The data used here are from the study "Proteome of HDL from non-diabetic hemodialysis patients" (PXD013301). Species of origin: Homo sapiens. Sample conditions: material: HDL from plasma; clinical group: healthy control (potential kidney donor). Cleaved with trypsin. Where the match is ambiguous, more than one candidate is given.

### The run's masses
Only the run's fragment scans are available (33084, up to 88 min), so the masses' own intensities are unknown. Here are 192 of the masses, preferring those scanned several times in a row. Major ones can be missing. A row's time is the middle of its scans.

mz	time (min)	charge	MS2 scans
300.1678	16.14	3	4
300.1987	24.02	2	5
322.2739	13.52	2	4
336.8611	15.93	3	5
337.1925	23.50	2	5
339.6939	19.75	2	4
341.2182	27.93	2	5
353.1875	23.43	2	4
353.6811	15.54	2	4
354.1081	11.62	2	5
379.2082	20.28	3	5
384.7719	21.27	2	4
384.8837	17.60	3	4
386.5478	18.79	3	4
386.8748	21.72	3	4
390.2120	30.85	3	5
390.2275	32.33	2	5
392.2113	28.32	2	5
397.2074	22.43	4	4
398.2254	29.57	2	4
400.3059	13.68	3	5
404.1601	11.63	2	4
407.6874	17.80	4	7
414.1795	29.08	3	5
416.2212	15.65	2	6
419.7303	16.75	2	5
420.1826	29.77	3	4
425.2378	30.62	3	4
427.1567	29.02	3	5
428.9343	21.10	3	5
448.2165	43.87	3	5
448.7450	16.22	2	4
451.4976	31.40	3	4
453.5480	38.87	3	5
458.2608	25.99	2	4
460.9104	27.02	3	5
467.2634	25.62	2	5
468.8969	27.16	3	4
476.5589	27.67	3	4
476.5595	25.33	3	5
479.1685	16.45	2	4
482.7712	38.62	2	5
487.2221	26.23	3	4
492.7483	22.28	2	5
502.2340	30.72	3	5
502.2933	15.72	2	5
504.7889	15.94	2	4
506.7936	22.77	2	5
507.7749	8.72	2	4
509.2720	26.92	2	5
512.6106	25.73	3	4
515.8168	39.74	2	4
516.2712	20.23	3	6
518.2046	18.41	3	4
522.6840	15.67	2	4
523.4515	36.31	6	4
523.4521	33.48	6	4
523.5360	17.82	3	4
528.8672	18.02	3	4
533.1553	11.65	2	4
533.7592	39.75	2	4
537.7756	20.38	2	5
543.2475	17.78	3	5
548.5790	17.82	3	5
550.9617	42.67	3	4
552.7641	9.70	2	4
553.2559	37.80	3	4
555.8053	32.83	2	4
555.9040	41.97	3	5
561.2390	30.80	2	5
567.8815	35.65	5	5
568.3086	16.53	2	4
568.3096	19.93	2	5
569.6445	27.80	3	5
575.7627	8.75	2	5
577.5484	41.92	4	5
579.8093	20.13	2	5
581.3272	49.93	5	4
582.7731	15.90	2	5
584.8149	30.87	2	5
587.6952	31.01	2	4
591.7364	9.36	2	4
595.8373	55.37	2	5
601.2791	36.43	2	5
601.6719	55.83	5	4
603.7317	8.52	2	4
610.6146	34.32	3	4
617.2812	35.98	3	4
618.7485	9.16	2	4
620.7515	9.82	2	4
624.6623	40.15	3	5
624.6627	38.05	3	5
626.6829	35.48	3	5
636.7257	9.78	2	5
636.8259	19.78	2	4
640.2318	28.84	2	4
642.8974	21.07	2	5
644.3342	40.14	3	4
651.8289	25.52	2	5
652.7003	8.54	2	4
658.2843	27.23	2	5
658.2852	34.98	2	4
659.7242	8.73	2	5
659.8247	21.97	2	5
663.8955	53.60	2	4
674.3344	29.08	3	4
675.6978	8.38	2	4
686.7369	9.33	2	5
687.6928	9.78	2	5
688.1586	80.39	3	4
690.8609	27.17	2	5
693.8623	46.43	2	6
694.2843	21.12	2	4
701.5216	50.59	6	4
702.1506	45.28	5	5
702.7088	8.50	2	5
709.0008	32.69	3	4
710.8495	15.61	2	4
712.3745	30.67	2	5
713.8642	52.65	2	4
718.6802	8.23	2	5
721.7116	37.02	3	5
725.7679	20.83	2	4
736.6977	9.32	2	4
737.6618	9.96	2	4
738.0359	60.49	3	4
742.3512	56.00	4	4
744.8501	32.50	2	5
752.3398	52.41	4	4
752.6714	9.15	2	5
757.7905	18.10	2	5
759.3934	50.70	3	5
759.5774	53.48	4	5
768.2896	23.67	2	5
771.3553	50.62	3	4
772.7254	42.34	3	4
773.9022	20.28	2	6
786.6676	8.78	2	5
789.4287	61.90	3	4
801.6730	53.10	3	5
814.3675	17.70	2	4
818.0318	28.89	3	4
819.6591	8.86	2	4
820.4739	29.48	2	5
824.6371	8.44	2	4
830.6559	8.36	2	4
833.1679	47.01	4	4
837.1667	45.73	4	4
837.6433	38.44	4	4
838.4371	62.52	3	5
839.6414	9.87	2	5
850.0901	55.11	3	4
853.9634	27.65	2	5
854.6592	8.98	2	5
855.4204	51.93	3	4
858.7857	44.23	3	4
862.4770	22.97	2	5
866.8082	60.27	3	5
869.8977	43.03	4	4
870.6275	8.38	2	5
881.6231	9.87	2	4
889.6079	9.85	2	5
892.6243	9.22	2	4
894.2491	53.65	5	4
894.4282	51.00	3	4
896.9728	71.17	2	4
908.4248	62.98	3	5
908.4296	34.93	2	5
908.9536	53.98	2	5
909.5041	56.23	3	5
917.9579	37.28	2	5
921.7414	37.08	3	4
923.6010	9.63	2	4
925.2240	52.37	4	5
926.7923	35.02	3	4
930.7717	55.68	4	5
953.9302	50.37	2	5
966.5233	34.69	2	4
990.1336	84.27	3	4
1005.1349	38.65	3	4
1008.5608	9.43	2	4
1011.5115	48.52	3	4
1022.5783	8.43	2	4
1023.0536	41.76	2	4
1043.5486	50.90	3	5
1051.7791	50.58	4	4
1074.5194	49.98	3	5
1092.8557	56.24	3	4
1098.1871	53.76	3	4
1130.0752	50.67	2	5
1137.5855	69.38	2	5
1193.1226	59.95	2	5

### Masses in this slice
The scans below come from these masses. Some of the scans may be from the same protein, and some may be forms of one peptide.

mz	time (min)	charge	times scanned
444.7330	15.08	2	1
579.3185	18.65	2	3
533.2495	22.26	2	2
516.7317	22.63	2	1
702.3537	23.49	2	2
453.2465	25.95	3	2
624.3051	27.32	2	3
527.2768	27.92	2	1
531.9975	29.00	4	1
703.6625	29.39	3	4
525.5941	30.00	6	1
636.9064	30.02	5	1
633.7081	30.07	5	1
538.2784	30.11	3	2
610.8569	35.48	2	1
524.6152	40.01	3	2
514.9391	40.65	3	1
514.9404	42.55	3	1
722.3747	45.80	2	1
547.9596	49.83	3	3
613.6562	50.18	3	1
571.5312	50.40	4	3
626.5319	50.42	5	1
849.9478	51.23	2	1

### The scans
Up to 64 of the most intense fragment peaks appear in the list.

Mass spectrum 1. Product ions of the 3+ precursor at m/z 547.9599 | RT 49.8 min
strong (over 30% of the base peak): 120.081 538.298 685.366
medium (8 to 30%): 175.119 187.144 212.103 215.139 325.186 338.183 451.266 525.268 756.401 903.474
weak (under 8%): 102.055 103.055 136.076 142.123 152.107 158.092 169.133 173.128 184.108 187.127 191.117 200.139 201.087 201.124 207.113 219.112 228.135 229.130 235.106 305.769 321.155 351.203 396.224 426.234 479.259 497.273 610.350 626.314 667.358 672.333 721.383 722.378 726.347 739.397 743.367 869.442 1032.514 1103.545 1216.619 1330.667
Likeliest peptide: ITPNLAEFAFSLYR
Confidence: 0.99
What each peak is:
120.081,imm(F)
685.366,y5
538.298,y4
212.103,internal PN
187.144,a2
215.139,b2
756.401,y6
325.186,internal PNL
451.266,y3
175.119,y1
903.474,y7
525.268,internal PNLAE
338.183,y2
739.397,b7
191.117,internal FA-CO
102.055,imm(E)
1032.514,y8
396.224,internal PNLA
672.333,internal PNLAEF
321.155,y2-NH3
1103.545,y9
219.112,internal FA
136.076,imm(Y)
207.113,internal FS-CO
722.378,b7-NH3
201.087,internal AE
426.234,b4
610.350,b6
173.128,internal SL-CO
235.106,internal FS
721.383,b7-H2O
184.108,internal PN-CO
667.358,y5-H2O
201.124,internal SL
158.092,y1-NH3
1330.667,y11
200.139,internal NL-CO
869.442,b8-NH3
228.135,internal NL

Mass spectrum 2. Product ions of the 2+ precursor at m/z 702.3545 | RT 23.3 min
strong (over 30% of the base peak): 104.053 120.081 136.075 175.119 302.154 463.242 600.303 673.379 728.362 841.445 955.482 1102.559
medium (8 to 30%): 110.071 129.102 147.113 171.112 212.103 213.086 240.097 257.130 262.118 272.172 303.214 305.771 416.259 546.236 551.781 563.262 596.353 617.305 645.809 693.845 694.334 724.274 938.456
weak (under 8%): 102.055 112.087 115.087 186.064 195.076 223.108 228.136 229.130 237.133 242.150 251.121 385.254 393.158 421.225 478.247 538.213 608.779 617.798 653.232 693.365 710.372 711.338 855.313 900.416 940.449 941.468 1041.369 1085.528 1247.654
Likeliest peptide: LGMFNIQHC(cam)K(fo)K
Confidence: 0.90
What each peak is:
104.053,imm(M)
728.362,y5
120.081,imm(F)
600.303,y4
955.482,y7
841.445,y6
463.242,y3
302.154,b3
1102.559,y8
129.102,y1-H2O
110.071,imm(H)
551.781,y8++
645.809,y10++
171.112,b2
617.305,y9++
693.845,precursor-NH3++
147.113,y1
938.456,y7-NH3
563.262,b5
546.236,b5-NH3
421.225,y6++
478.247,y7++
711.338,y5-NH3
228.136,internal NI
608.779,y9-NH3++
242.150,internal IQ
941.468,b8
1085.528,y8-NH3

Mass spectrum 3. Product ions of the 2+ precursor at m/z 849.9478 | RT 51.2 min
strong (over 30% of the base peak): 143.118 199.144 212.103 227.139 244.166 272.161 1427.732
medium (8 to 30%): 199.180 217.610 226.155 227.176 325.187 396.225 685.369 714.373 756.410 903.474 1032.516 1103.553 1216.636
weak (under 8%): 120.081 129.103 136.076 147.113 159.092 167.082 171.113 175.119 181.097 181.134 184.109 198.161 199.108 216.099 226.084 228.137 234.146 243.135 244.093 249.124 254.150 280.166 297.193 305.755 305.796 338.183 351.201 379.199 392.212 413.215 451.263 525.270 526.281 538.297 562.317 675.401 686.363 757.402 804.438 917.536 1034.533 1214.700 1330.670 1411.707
Against scan 1, this peptide measures about 57.02 Da heavier. Shared peaks include that scan's y3, y4, y5, y6, y7, y8, y9 and y11. Moved by the same mass: scan 1's b2 to 272.161.
Likeliest peptide: (cam)-ITPNLAEFAFSLYR
Confidence: 0.85
What each peak is:
143.118,a1
1427.732,y12
212.103,internal PN
244.166,a2
272.161,b2
1103.553,y9
1032.516,y8
325.187,internal PNL
903.474,y7
714.373,y12++
756.410,y6
1216.636,y10
685.369,y5
396.225,internal PNLA
175.119,y1
120.081,imm(F)
538.297,y4
525.270,internal PNLAE
1330.670,y11
136.076,imm(Y)
351.201,b3-H2O
184.109,internal PN-CO
199.108,internal TP
171.113,b1
181.097,internal TP-H2O
451.263,y3
338.183,y2
254.150,b2-H2O

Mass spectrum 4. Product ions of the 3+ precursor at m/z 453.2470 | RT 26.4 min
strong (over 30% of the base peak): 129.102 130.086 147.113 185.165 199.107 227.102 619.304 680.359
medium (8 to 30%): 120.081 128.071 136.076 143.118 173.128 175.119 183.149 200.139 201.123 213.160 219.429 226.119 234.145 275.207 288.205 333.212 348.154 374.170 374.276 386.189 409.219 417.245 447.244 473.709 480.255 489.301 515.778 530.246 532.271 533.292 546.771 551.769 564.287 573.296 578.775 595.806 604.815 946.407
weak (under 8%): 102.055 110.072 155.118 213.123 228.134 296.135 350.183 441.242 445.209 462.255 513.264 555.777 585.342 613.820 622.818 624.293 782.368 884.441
Likeliest peptide: LVDKFLEDVKK with an aluminium ion in place of three protons (+23.958 Da); the site is not settled
Confidence: 0.90
What each peak is:
129.102,y1-H2O
185.165,a2
147.113,y1
130.086,y1-NH3
447.244,precursor-H2O+++
573.296,y9++
275.207,y2
564.287,y9-H2O++
515.778,y8++
213.160,b2
120.081,imm(F)
374.276,y3
489.301,y4
622.818,y10++
624.293,y5-H2O
613.820,y10-H2O++
585.342,b5-H2O
884.441,y7-H2O

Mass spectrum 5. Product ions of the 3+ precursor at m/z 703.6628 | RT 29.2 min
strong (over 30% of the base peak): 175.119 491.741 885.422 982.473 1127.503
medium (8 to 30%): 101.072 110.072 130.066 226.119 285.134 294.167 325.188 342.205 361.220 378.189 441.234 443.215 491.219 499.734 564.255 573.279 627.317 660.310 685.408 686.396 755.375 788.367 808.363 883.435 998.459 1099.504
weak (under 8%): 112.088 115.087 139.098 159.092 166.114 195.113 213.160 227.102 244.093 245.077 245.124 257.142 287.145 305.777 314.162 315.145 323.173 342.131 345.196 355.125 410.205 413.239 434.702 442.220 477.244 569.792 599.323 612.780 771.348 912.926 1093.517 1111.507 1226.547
Likeliest peptide: EAQKWNQPWLEFDMMR
Confidence: 0.55
What each peak is:
491.741,b8++
885.422,b7
982.473,b8
175.119,y1
1127.503,y8
443.215,b7++
564.255,y8++
788.367,internal PWLEFD
101.072,imm(Q)
159.092,imm(W)
112.088,imm(R-NH3)
612.780,y9++
434.702,b7-NH3++

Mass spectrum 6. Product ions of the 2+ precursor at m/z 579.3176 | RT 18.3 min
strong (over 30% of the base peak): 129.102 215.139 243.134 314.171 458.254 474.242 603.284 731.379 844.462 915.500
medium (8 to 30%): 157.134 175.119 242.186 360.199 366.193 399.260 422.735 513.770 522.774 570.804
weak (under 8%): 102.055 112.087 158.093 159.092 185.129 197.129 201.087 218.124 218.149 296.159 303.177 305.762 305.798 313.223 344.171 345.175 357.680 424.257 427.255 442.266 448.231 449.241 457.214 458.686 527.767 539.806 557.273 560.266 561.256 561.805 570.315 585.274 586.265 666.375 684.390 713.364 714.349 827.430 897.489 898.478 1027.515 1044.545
Likeliest peptide: LEALKENGGAR
Confidence: 0.99
What each peak is:
314.171,b3
243.134,b2
731.379,y7
603.284,y6
458.254,y9++
915.500,y9
215.139,a2
474.242,y5
844.462,y8
366.193,y7++
522.774,y10++
175.119,y1
360.199,y4
513.770,y10-H2O++
422.735,y8++
399.260,a4
157.134,internal AL-CO
570.804,precursor-NH3++
242.186,internal LK
427.255,b4
570.315,precursor-H2O++
201.087,internal EA
1044.545,y10
585.274,y6-H2O
158.093,y1-NH3
684.390,b6
185.129,internal AL
714.349,y7-NH3
898.478,y9-NH3
102.055,imm(E)
296.159,b3-H2O
457.214,y5-NH3
357.680,y7-NH3++
442.266,internal EALK
112.087,imm(R-NH3)
303.177,y3
313.223,internal ALK
713.364,y7-H2O
827.430,y8-NH3
448.231,b9-NH3++
897.489,y9-H2O
1027.515,y10-NH3

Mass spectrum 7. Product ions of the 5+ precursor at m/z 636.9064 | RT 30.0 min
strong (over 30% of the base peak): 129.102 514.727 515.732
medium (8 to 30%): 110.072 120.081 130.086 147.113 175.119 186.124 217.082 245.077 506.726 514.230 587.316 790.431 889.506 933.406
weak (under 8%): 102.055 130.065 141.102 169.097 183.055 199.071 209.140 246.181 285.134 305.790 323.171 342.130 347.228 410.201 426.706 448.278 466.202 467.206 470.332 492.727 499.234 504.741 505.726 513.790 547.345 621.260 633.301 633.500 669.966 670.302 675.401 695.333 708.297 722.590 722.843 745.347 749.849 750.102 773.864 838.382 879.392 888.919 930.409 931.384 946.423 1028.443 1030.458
Likeliest peptide: GKW(diox)ERPFEVKDTEEEDFHVDQVTTVK
Confidence: 0.80
What each peak is:
129.102,y1-H2O
110.072,imm(H)
186.124,b2
790.431,y7
147.113,y1
587.316,y10++
130.086,y1-NH3
889.506,y8
120.081,imm(F)
169.097,b2-NH3
448.278,y4
102.055,imm(E)
246.181,y2
513.790,y9++
670.302,b16+++ 13C
675.401,y6
773.864,y13++
946.423,y16++
633.301,precursor-H2O^5
888.919,y15++
347.228,y3
547.345,y5
669.966,b16+++
633.500,precursor-NH3^5
838.382,y14++

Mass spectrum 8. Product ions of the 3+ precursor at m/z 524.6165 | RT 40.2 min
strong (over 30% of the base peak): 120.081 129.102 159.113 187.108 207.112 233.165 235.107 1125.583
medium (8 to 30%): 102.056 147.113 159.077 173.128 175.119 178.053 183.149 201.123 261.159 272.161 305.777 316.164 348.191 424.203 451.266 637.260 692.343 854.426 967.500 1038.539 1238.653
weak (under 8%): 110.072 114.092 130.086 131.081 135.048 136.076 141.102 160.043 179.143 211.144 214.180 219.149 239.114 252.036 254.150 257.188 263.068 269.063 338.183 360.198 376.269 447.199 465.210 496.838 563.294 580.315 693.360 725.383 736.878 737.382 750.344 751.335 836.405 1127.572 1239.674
Likeliest peptide: VSFLSALEEYTK(cam)K
Confidence: 0.45
Next best: VSFLSALEE(cam)YTKK, probability 0.30
What each peak is (first sequence):
120.081,imm(F)
159.113,a2
129.102,y1-H2O
235.107,internal SF
233.165,internal FL-CO
1125.583,y9
187.108,b2
207.112,internal SF-CO
854.426,y6
102.056,imm(E)
261.159,internal FL
147.113,y1
1038.539,y8
201.123,internal LS
967.500,y7
173.128,internal LS-CO
316.164,b3-H2O
348.191,internal SFL
1238.653,y10
159.077,internal SA
272.161,internal LSA
136.076,imm(Y)
725.383,y5
254.150,internal LSA-H2O
737.382,y12++ 13C
130.086,y1-NH3
693.360,y11++
836.405,y6-H2O
563.294,y9++
131.081,internal SA-CO
736.878,y12++

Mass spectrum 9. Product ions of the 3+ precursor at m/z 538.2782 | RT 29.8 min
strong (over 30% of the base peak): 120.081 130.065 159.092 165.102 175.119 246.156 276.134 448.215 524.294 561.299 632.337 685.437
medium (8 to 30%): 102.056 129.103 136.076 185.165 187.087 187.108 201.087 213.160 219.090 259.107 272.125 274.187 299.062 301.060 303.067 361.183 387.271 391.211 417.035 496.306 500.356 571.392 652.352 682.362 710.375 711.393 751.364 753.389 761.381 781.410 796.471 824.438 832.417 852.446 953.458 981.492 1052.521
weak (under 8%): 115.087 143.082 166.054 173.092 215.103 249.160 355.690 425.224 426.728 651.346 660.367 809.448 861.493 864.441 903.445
Likeliest peptide: RGPGGAWAAEVISN(deam)AR
Confidence: 0.99
What each peak is:
246.156,y2
159.092,imm(W)
448.215,y4
561.299,y5
175.119,y1
102.056,imm(E)
361.183,y3
272.125,internal AAE
1052.521,b11
953.458,b10
425.224,b5
660.367,y6

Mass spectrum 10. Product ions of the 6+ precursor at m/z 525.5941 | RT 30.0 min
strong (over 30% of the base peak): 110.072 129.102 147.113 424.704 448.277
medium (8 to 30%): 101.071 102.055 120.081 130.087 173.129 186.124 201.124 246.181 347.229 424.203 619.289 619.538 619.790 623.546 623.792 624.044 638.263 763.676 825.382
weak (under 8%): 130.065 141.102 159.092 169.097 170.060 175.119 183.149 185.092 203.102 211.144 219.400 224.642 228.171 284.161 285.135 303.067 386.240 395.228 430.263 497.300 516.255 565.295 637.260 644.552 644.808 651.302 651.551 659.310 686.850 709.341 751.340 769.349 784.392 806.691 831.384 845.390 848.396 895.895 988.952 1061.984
Likeliest peptide: GKWERPFEVKDTEEEDFHVDQVTTVK
Confidence: 0.99
What each peak is:
129.102,y1-H2O
448.277,y4
110.072,imm(H)
147.113,y1
347.229,y3
186.124,b2
120.081,imm(F)
102.055,imm(E)
130.087,y1-NH3
246.181,y2
101.071,imm(Q)
825.382,b20+++
169.097,b2-NH3
659.310,b16+++
159.092,imm(W)
516.255,y13+++
1061.984,b17++
228.171,y2-H2O
686.850,b11++
430.263,y4-H2O
709.341,y12++
224.642,y4++
565.295,b9++

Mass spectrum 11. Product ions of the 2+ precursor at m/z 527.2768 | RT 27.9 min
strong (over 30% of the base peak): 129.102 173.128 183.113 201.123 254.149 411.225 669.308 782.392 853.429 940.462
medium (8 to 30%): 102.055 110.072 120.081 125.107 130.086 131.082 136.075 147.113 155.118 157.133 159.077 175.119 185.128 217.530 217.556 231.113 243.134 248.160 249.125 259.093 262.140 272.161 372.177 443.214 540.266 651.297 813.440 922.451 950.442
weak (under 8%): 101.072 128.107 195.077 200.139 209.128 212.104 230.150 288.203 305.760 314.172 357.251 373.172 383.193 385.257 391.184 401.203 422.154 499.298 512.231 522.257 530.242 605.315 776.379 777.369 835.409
Likeliest peptide: LSALEEYTK
Confidence: 0.99
What each peak is:
940.462,y8
853.429,y7
173.128,a2
201.123,b2
669.308,y5
183.113,b2-H2O
254.149,b3-H2O
129.102,y1-H2O
782.392,y6
411.225,y3
540.266,y4
147.113,y1
248.160,y2
157.133,internal AL-CO
272.161,b3
185.128,internal AL
130.086,y1-NH3
922.451,y8-H2O
136.075,imm(Y)
372.177,internal LEE
651.297,y5-H2O
102.055,imm(E)
159.077,internal SA
443.214,internal ALEE
131.082,internal SA-CO
243.134,internal LE
259.093,internal EE
522.257,y4-H2O
401.203,internal SALE
314.172,internal ALE
230.150,y2-H2O
422.154,internal EEY

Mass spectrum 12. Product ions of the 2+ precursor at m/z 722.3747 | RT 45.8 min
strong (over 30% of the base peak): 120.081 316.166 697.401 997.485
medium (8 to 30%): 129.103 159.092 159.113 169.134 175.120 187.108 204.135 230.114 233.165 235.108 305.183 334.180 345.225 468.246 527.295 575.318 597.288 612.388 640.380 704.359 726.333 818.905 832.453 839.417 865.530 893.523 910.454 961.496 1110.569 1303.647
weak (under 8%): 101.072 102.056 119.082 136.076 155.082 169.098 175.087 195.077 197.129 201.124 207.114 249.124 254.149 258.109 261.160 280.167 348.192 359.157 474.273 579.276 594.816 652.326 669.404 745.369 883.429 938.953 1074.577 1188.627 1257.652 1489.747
Likeliest peptide: no confident match

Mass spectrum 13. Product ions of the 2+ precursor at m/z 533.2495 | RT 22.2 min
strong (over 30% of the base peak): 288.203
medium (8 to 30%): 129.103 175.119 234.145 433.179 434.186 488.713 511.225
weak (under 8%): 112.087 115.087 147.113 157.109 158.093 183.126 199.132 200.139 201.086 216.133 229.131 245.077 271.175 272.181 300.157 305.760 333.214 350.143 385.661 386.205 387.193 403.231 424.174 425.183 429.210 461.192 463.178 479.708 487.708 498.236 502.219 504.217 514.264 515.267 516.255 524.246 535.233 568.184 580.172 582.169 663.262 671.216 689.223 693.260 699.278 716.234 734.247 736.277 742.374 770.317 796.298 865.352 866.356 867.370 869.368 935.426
Likeliest peptide: AKPALEDLR, carrying an iron(III) ion in place of three protons (+52.911 Da) at an undetermined site
Confidence: 0.90
What each peak is:
288.203,y2
175.119,y1
403.231,y3
158.093,y1-NH3
271.175,y2-NH3
200.139,b2
112.087,imm(R-NH3)
866.356,y7
663.262,b6
386.205,y3-NH3
157.109,y1-H2O
524.246,precursor-H2O++

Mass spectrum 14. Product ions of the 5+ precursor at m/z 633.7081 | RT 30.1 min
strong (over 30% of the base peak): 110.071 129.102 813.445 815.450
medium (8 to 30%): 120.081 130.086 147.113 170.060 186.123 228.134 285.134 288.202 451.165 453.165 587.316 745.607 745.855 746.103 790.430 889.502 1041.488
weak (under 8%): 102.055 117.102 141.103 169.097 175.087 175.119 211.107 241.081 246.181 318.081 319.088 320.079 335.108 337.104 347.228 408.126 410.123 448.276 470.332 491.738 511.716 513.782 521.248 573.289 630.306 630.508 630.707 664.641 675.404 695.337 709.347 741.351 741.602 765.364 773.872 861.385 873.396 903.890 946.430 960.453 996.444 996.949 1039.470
Compared with scan 10, this peptide measures about 15.98 Da heavier. Recurring here: that scan's b2, y1, y2, y3, y4 and y12++. Shifted by that mass, divided by the ion's charge: scan 10's b9++ to 573.289, b16+++ to 664.641.
Likeliest peptide: GKW(ox)ERPFEVKDTEEEDFHVDQVTTVK
Confidence: 0.60
Next best: GKWERP(ox)FEVKDTEEEDFHVDQVTTVK, probability 0.05
What each peak is (first sequence):
129.102,y1-H2O
110.071,imm(H)
186.123,b2
147.113,y1
790.430,y7
587.316,y10++
130.086,y1-NH3
889.502,y8
120.081,imm(F)
946.430,y16++
169.097,b2-NH3
773.872,y13++
448.276,y4
246.181,y2
513.782,y9++
996.949,b16++ 13C
630.508,precursor-NH3^5 13C
664.641,b16+++
675.404,y6
630.306,precursor-NH3^5
347.228,y3
709.347,y12++
102.055,imm(E)
765.364,y13-NH3++
573.289,b9++
630.707,precursor-NH3^5 13C2
996.444,b16++
873.396,b21+++

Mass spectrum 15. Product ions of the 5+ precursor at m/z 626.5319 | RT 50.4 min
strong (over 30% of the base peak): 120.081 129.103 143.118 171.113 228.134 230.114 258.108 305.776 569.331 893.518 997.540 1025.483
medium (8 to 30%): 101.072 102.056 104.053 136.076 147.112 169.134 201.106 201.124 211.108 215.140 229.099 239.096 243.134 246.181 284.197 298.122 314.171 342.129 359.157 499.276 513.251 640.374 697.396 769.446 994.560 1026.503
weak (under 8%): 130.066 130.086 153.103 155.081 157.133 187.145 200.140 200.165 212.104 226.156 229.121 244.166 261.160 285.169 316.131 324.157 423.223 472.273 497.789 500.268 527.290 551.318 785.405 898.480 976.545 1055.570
Likeliest peptide: AVLTIDEKGTEAAGAMFLEAIPMSIPPEVK
Confidence: 0.90
What each peak is:
569.331,y5
120.081,imm(F)
129.103,y1-H2O
171.113,b2
143.118,a2
997.540,y9
359.157,internal GTEA
102.056,imm(E)
104.053,imm(M)
314.171,internal LEA
769.446,y7
246.181,y2
499.276,y9++
298.122,internal PMS-H2O
147.112,y1
284.197,b3
316.131,internal PMS
130.086,y1-NH3
472.273,y4
285.169,y5++
324.157,internal PPE
423.223,internal PPEV
551.318,y5-H2O
153.103,b2-H2O

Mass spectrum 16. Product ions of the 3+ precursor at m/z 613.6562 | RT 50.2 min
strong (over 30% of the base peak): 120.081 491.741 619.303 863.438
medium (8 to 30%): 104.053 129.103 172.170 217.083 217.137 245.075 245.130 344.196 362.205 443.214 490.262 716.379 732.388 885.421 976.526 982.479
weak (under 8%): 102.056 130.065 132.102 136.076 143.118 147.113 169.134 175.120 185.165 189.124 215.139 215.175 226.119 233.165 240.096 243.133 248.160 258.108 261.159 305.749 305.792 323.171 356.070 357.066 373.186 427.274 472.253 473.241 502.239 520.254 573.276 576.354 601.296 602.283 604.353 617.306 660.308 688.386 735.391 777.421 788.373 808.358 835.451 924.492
Likeliest peptide: FN(-nh3)KPFVFLMIEQNTK
Confidence: 0.65
What each peak is:
120.081,imm(F)
863.438,b7
619.303,y5
732.388,y6
104.053,imm(M)
716.379,b6
245.130,internal PF
129.103,y1-H2O
344.196,y3-H2O
976.526,b8
490.262,y4
362.205,y3
601.296,y5-H2O
604.353,internal PFVFL
472.253,y4-H2O
617.306,b5
373.186,b3
233.165,internal FL-CO
147.113,y1
248.160,y2
261.159,internal FL
323.171,internal N(-nh3)KP
226.119,internal N(-nh3)K
215.139,internal IE-CO
835.451,a7
243.133,internal IE
735.391,internal PFVFLM
258.108,internal EQ
602.283,y5-NH3
102.056,imm(E)
240.096,internal EQ-H2O

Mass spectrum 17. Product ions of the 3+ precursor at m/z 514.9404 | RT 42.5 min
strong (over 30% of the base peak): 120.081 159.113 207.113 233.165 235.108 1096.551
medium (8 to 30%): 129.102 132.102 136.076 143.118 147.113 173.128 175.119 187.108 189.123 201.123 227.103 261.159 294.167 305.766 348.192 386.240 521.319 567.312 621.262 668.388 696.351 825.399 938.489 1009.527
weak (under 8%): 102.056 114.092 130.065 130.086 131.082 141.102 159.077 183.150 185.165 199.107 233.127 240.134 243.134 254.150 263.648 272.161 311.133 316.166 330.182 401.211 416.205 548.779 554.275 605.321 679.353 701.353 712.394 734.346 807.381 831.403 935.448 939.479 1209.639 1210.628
Likeliest peptide: VSFLSALEEYT(fo)KK
Confidence: 0.80
Next best: VSFLSALEEYTK(fo)K, probability 0.05
What each peak is (first sequence):
120.081,imm(F)
207.113,internal SF-CO
235.108,internal SF
159.113,a2
1096.551,y9
233.165,internal FL-CO
187.108,b2
129.102,y1-H2O
825.399,y6
136.076,imm(Y)
261.159,internal FL
938.489,y7
1009.527,y8
147.113,y1
696.351,y5
348.192,internal SFL
201.123,internal LS
386.240,y3-H2O
173.128,internal LS-CO
567.312,y4
102.056,imm(E)
1209.639,y10
316.166,b3-H2O
130.086,y1-NH3
272.161,internal LSA
254.150,internal LSA-H2O
330.182,internal SFL-H2O
159.077,internal SA
548.779,y9++
131.082,internal SA-CO
605.321,b6
807.381,y6-H2O
243.134,internal LE

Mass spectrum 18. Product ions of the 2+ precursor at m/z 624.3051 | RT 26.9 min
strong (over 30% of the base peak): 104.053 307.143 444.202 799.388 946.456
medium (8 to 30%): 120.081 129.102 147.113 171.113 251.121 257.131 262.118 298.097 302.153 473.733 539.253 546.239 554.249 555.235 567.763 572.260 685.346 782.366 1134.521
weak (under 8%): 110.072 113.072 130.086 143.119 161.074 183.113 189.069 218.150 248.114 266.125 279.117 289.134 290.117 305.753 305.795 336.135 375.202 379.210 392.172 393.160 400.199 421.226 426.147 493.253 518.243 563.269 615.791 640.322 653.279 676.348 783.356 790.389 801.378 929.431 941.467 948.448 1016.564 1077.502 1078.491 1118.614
Against scan 2, this peptide measures about 156.10 Da lighter. The peaks in common include scan 2's b2, b3, b5, b8 and y1. Shifted by that mass: that scan's y3 to 307.143 (y2 here), y4 to 444.202 (y3 here), y5 to 572.260 (y4 here), y6 to 685.346 (y5 here), y7 to 799.388 (y6 here).
Likeliest peptide: LGMFNIQHC(cam)K
Confidence: 0.99
What each peak is:
104.053,imm(M)
799.388,y6
444.202,y3
946.456,y7
307.143,y2
120.081,imm(F)
567.763,y9++
129.102,y1-H2O
171.113,b2
685.346,y5
572.260,y4
302.153,b3
473.733,y7++
555.235,y4-NH3
1134.521,y9
251.121,internal MF-CO
539.253,y8++
147.113,y1
554.249,y4-H2O
262.118,internal FN
298.097,internal HC(cam)
782.366,y6-NH3
546.239,b5-NH3
1077.502,y8
130.086,y1-NH3
189.069,internal GM
161.074,internal GM-CO
143.119,a2
289.134,y2-H2O
110.072,imm(H)
563.269,b5
279.117,internal MF
929.431,y7-NH3
493.253,internal NIQH
615.791,precursor-NH3++
941.467,b8
290.117,y2-NH3
393.160,internal MFN
400.199,y6++
375.202,internal FNI
676.348,b6
379.210,internal IQH
336.135,internal GMF
266.125,internal QH

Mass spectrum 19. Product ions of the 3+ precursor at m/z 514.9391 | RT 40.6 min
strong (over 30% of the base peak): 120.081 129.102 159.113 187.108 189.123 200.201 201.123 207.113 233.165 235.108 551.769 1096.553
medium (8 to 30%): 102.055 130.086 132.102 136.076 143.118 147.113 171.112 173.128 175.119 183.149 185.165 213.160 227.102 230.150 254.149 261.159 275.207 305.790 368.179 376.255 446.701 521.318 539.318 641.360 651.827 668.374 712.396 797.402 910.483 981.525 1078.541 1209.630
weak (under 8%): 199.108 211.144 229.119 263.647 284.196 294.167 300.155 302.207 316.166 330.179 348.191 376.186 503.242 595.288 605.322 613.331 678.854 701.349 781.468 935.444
Likeliest peptide: VSFLS(fo)ALEEYTKK
Confidence: 0.90
What each peak is:
120.081,imm(F)
159.113,a2
129.102,y1-H2O
1096.553,y9
187.108,b2
797.402,y6
136.076,imm(Y)
147.113,y1
261.159,y4-H2O++
910.483,y7
1209.630,y10
539.318,y4
376.255,y3
130.086,y1-NH3
102.055,imm(E)
275.207,y2
981.525,y8
1078.541,y9-H2O
605.322,y10++
316.166,b3-H2O
376.186,internal FLS(fo)
348.191,internal SFL
330.179,internal SFL-H2O
678.854,y11++
300.155,internal LS(fo)A

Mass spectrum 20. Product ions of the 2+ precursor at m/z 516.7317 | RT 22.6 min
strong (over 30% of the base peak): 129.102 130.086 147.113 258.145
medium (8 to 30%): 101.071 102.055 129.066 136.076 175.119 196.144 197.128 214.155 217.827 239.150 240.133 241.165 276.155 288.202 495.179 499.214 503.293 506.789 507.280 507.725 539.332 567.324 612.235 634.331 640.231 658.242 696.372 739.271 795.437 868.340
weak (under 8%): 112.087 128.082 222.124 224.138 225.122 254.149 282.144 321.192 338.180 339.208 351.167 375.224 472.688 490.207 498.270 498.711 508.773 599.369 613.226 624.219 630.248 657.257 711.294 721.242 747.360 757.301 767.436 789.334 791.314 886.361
Likeliest peptide: QINDYVEK + an aluminium ion in place of three protons (+23.958 Da) (site open)
Confidence: 0.90
What each peak is:
129.102,y1-H2O
147.113,y1
258.145,y2-H2O
130.086,y1-NH3
214.155,a2
102.055,imm(E)
276.155,y2
136.076,imm(Y)
507.725,precursor-H2O++
640.231,b5-H2O
868.340,b7-H2O
101.071,a1
495.179,b4
658.242,b5
224.138,b2-H2O
225.122,b2-NH3
338.180,b3-H2O
630.248,a5
375.224,y3
791.314,y6

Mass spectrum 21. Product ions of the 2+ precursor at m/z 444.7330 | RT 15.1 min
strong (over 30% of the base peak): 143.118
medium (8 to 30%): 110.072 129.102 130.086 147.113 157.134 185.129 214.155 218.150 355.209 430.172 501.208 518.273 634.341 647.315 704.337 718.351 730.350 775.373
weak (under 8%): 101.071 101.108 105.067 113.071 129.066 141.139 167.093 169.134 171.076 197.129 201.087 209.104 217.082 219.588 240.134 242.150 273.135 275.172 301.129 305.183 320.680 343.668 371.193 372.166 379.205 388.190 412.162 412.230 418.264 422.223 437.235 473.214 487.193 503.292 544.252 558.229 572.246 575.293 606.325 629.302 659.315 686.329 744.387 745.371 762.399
Likeliest peptide: LAE(cam)YHAK
Confidence: 0.30
Next best: (cam)-LAEYHAK, probability 0.20; LAEYH(cam)AK, probability 0.10
What each peak is (first sequence):
110.072,imm(H)
129.102,y1-H2O
157.134,a2
775.373,y6
185.129,b2
147.113,y1
355.209,y3
218.150,y2
518.273,y4
704.337,y5
130.086,y1-NH3
686.329,y5-H2O
558.229,internal AE(cam)YH
372.166,internal YHA
388.190,y6++
371.193,b3
487.193,internal E(cam)YH
343.668,y5-H2O++
101.108,imm(K)

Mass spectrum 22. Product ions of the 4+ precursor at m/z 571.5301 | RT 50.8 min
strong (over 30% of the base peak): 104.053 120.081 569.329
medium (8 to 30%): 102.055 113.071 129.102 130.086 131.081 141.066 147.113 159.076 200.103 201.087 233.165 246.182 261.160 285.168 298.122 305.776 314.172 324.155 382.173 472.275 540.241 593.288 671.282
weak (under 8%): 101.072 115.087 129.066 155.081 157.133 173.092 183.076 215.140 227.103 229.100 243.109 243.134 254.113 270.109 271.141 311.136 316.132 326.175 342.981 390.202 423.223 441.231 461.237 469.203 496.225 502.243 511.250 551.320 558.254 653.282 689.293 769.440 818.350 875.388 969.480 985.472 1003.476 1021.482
Likeliest peptide: no reliable match

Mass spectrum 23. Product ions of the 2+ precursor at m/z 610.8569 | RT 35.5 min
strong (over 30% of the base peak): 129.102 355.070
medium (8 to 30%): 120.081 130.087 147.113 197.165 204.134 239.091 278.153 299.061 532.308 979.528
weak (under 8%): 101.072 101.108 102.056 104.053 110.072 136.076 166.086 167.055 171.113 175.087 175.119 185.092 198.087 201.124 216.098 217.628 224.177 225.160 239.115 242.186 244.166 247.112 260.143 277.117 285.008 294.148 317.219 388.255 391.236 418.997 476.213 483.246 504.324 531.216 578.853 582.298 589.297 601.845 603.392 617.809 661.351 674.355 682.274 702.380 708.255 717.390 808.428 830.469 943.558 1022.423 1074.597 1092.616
Likeliest peptide: KLSSW(ox)VLLMK
Confidence: 0.99
What each peak is:
129.102,y1-H2O
147.113,y1
979.528,y8
278.153,y2
130.087,y1-NH3
104.053,imm(M)
242.186,b2
391.236,y3
1092.616,y9
101.108,a1
504.324,y4
603.392,y5
224.177,b2-H2O
943.558,b8
830.469,b7
601.845,precursor-H2O++
476.213,internal SSW(ox)V
225.160,b2-NH3
260.143,y2-H2O
1074.597,b9
717.390,b6

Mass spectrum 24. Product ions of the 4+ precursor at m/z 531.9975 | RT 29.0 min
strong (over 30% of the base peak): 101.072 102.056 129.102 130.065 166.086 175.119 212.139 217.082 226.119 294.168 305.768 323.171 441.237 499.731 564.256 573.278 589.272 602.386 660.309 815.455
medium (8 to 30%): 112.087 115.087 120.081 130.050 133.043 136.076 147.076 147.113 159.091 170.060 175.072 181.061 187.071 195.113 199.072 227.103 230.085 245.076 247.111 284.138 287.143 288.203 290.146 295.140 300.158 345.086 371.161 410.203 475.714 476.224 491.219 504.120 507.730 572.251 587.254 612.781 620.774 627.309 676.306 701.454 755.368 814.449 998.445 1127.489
Likeliest peptide: no peptide assigned

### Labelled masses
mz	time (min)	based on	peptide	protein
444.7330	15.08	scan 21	LAE(cam)YHAK (only a guess)	APOA1, if the peptide is right
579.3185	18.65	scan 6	LEALKENGGAR	APOA1
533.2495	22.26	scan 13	AKPALEDLR and an iron(III) ion in place of three protons (+52.911 Da), position not fixed by the fragments	APOA1
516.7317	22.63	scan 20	QINDYVEK + an aluminium ion in place of three protons (+23.958 Da) (site open)	SERPINA1
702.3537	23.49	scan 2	LGMFNIQHC(cam)K(fo)K	SERPINA1
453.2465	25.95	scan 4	LVDKFLEDVKK with an aluminium ion in place of three protons (+23.958 Da) (unlocalised)	SERPINA1
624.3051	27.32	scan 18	LGMFNIQHC(cam)K	SERPINA1
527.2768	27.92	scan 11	LSALEEYTK	APOA1
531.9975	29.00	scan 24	no label	-
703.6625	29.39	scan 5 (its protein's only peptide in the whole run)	EAQKWNQPWLEFDMMR (uncertain)	MRPL19, if the peptide is right (rests on one peptide)
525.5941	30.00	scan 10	GKWERPFEVKDTEEEDFHVDQVTTVK	SERPINA1
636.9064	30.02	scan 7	GKW(diox)ERPFEVKDTEEEDFHVDQVTTVK (uncertain)	SERPINA1, if the peptide is right
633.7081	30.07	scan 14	GKW(ox)ERPFEVKDTEEEDFHVDQVTTVK (uncertain)	SERPINA1, if the peptide is right
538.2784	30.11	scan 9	RGPGGAWAAEVISN(deam)AR	SAA2
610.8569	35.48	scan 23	KLSSW(ox)VLLMK	SERPINA1
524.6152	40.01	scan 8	VSFLSALEEYTK(cam)K (only a guess)	APOA1, if the peptide is right
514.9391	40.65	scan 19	VSFLS(fo)ALEEYTKK	APOA1
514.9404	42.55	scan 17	VSFLSALEEYT(fo)KK (site uncertain)	APOA1
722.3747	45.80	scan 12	no label	-
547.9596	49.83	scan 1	ITPNLAEFAFSLYR	SERPINA1
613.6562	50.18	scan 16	FN(-nh3)KPFVFLMIEQNTK (uncertain)	SERPINA1, if the peptide is right
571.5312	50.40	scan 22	no label	-
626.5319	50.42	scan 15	AVLTIDEKGTEAAGAMFLEAIPMSIPPEVK	SERPINA1
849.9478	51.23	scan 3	(cam)-ITPNLAEFAFSLYR	SERPINA1

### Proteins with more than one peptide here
- Scans 1, 2, 3, 4, 10, 15, 18, 20 and 23: 8 peptides of Alpha-1-antitrypsin (SERPINA1, P01009). These scans cover residues 50-63, 150-160, 180-187, 216-241, 248-267 and 360-389 of its 418 residues. Scans 7, 14 and 16 may belong here too.
- Scans 6, 11, 13, 17 and 19: 4 peptides of Apolipoprotein A-I (APOA1, P02647). These scans cover residues 202-212, 231-239 and 251-263 of its 267 residues. Scans 8 and 21 may belong here too.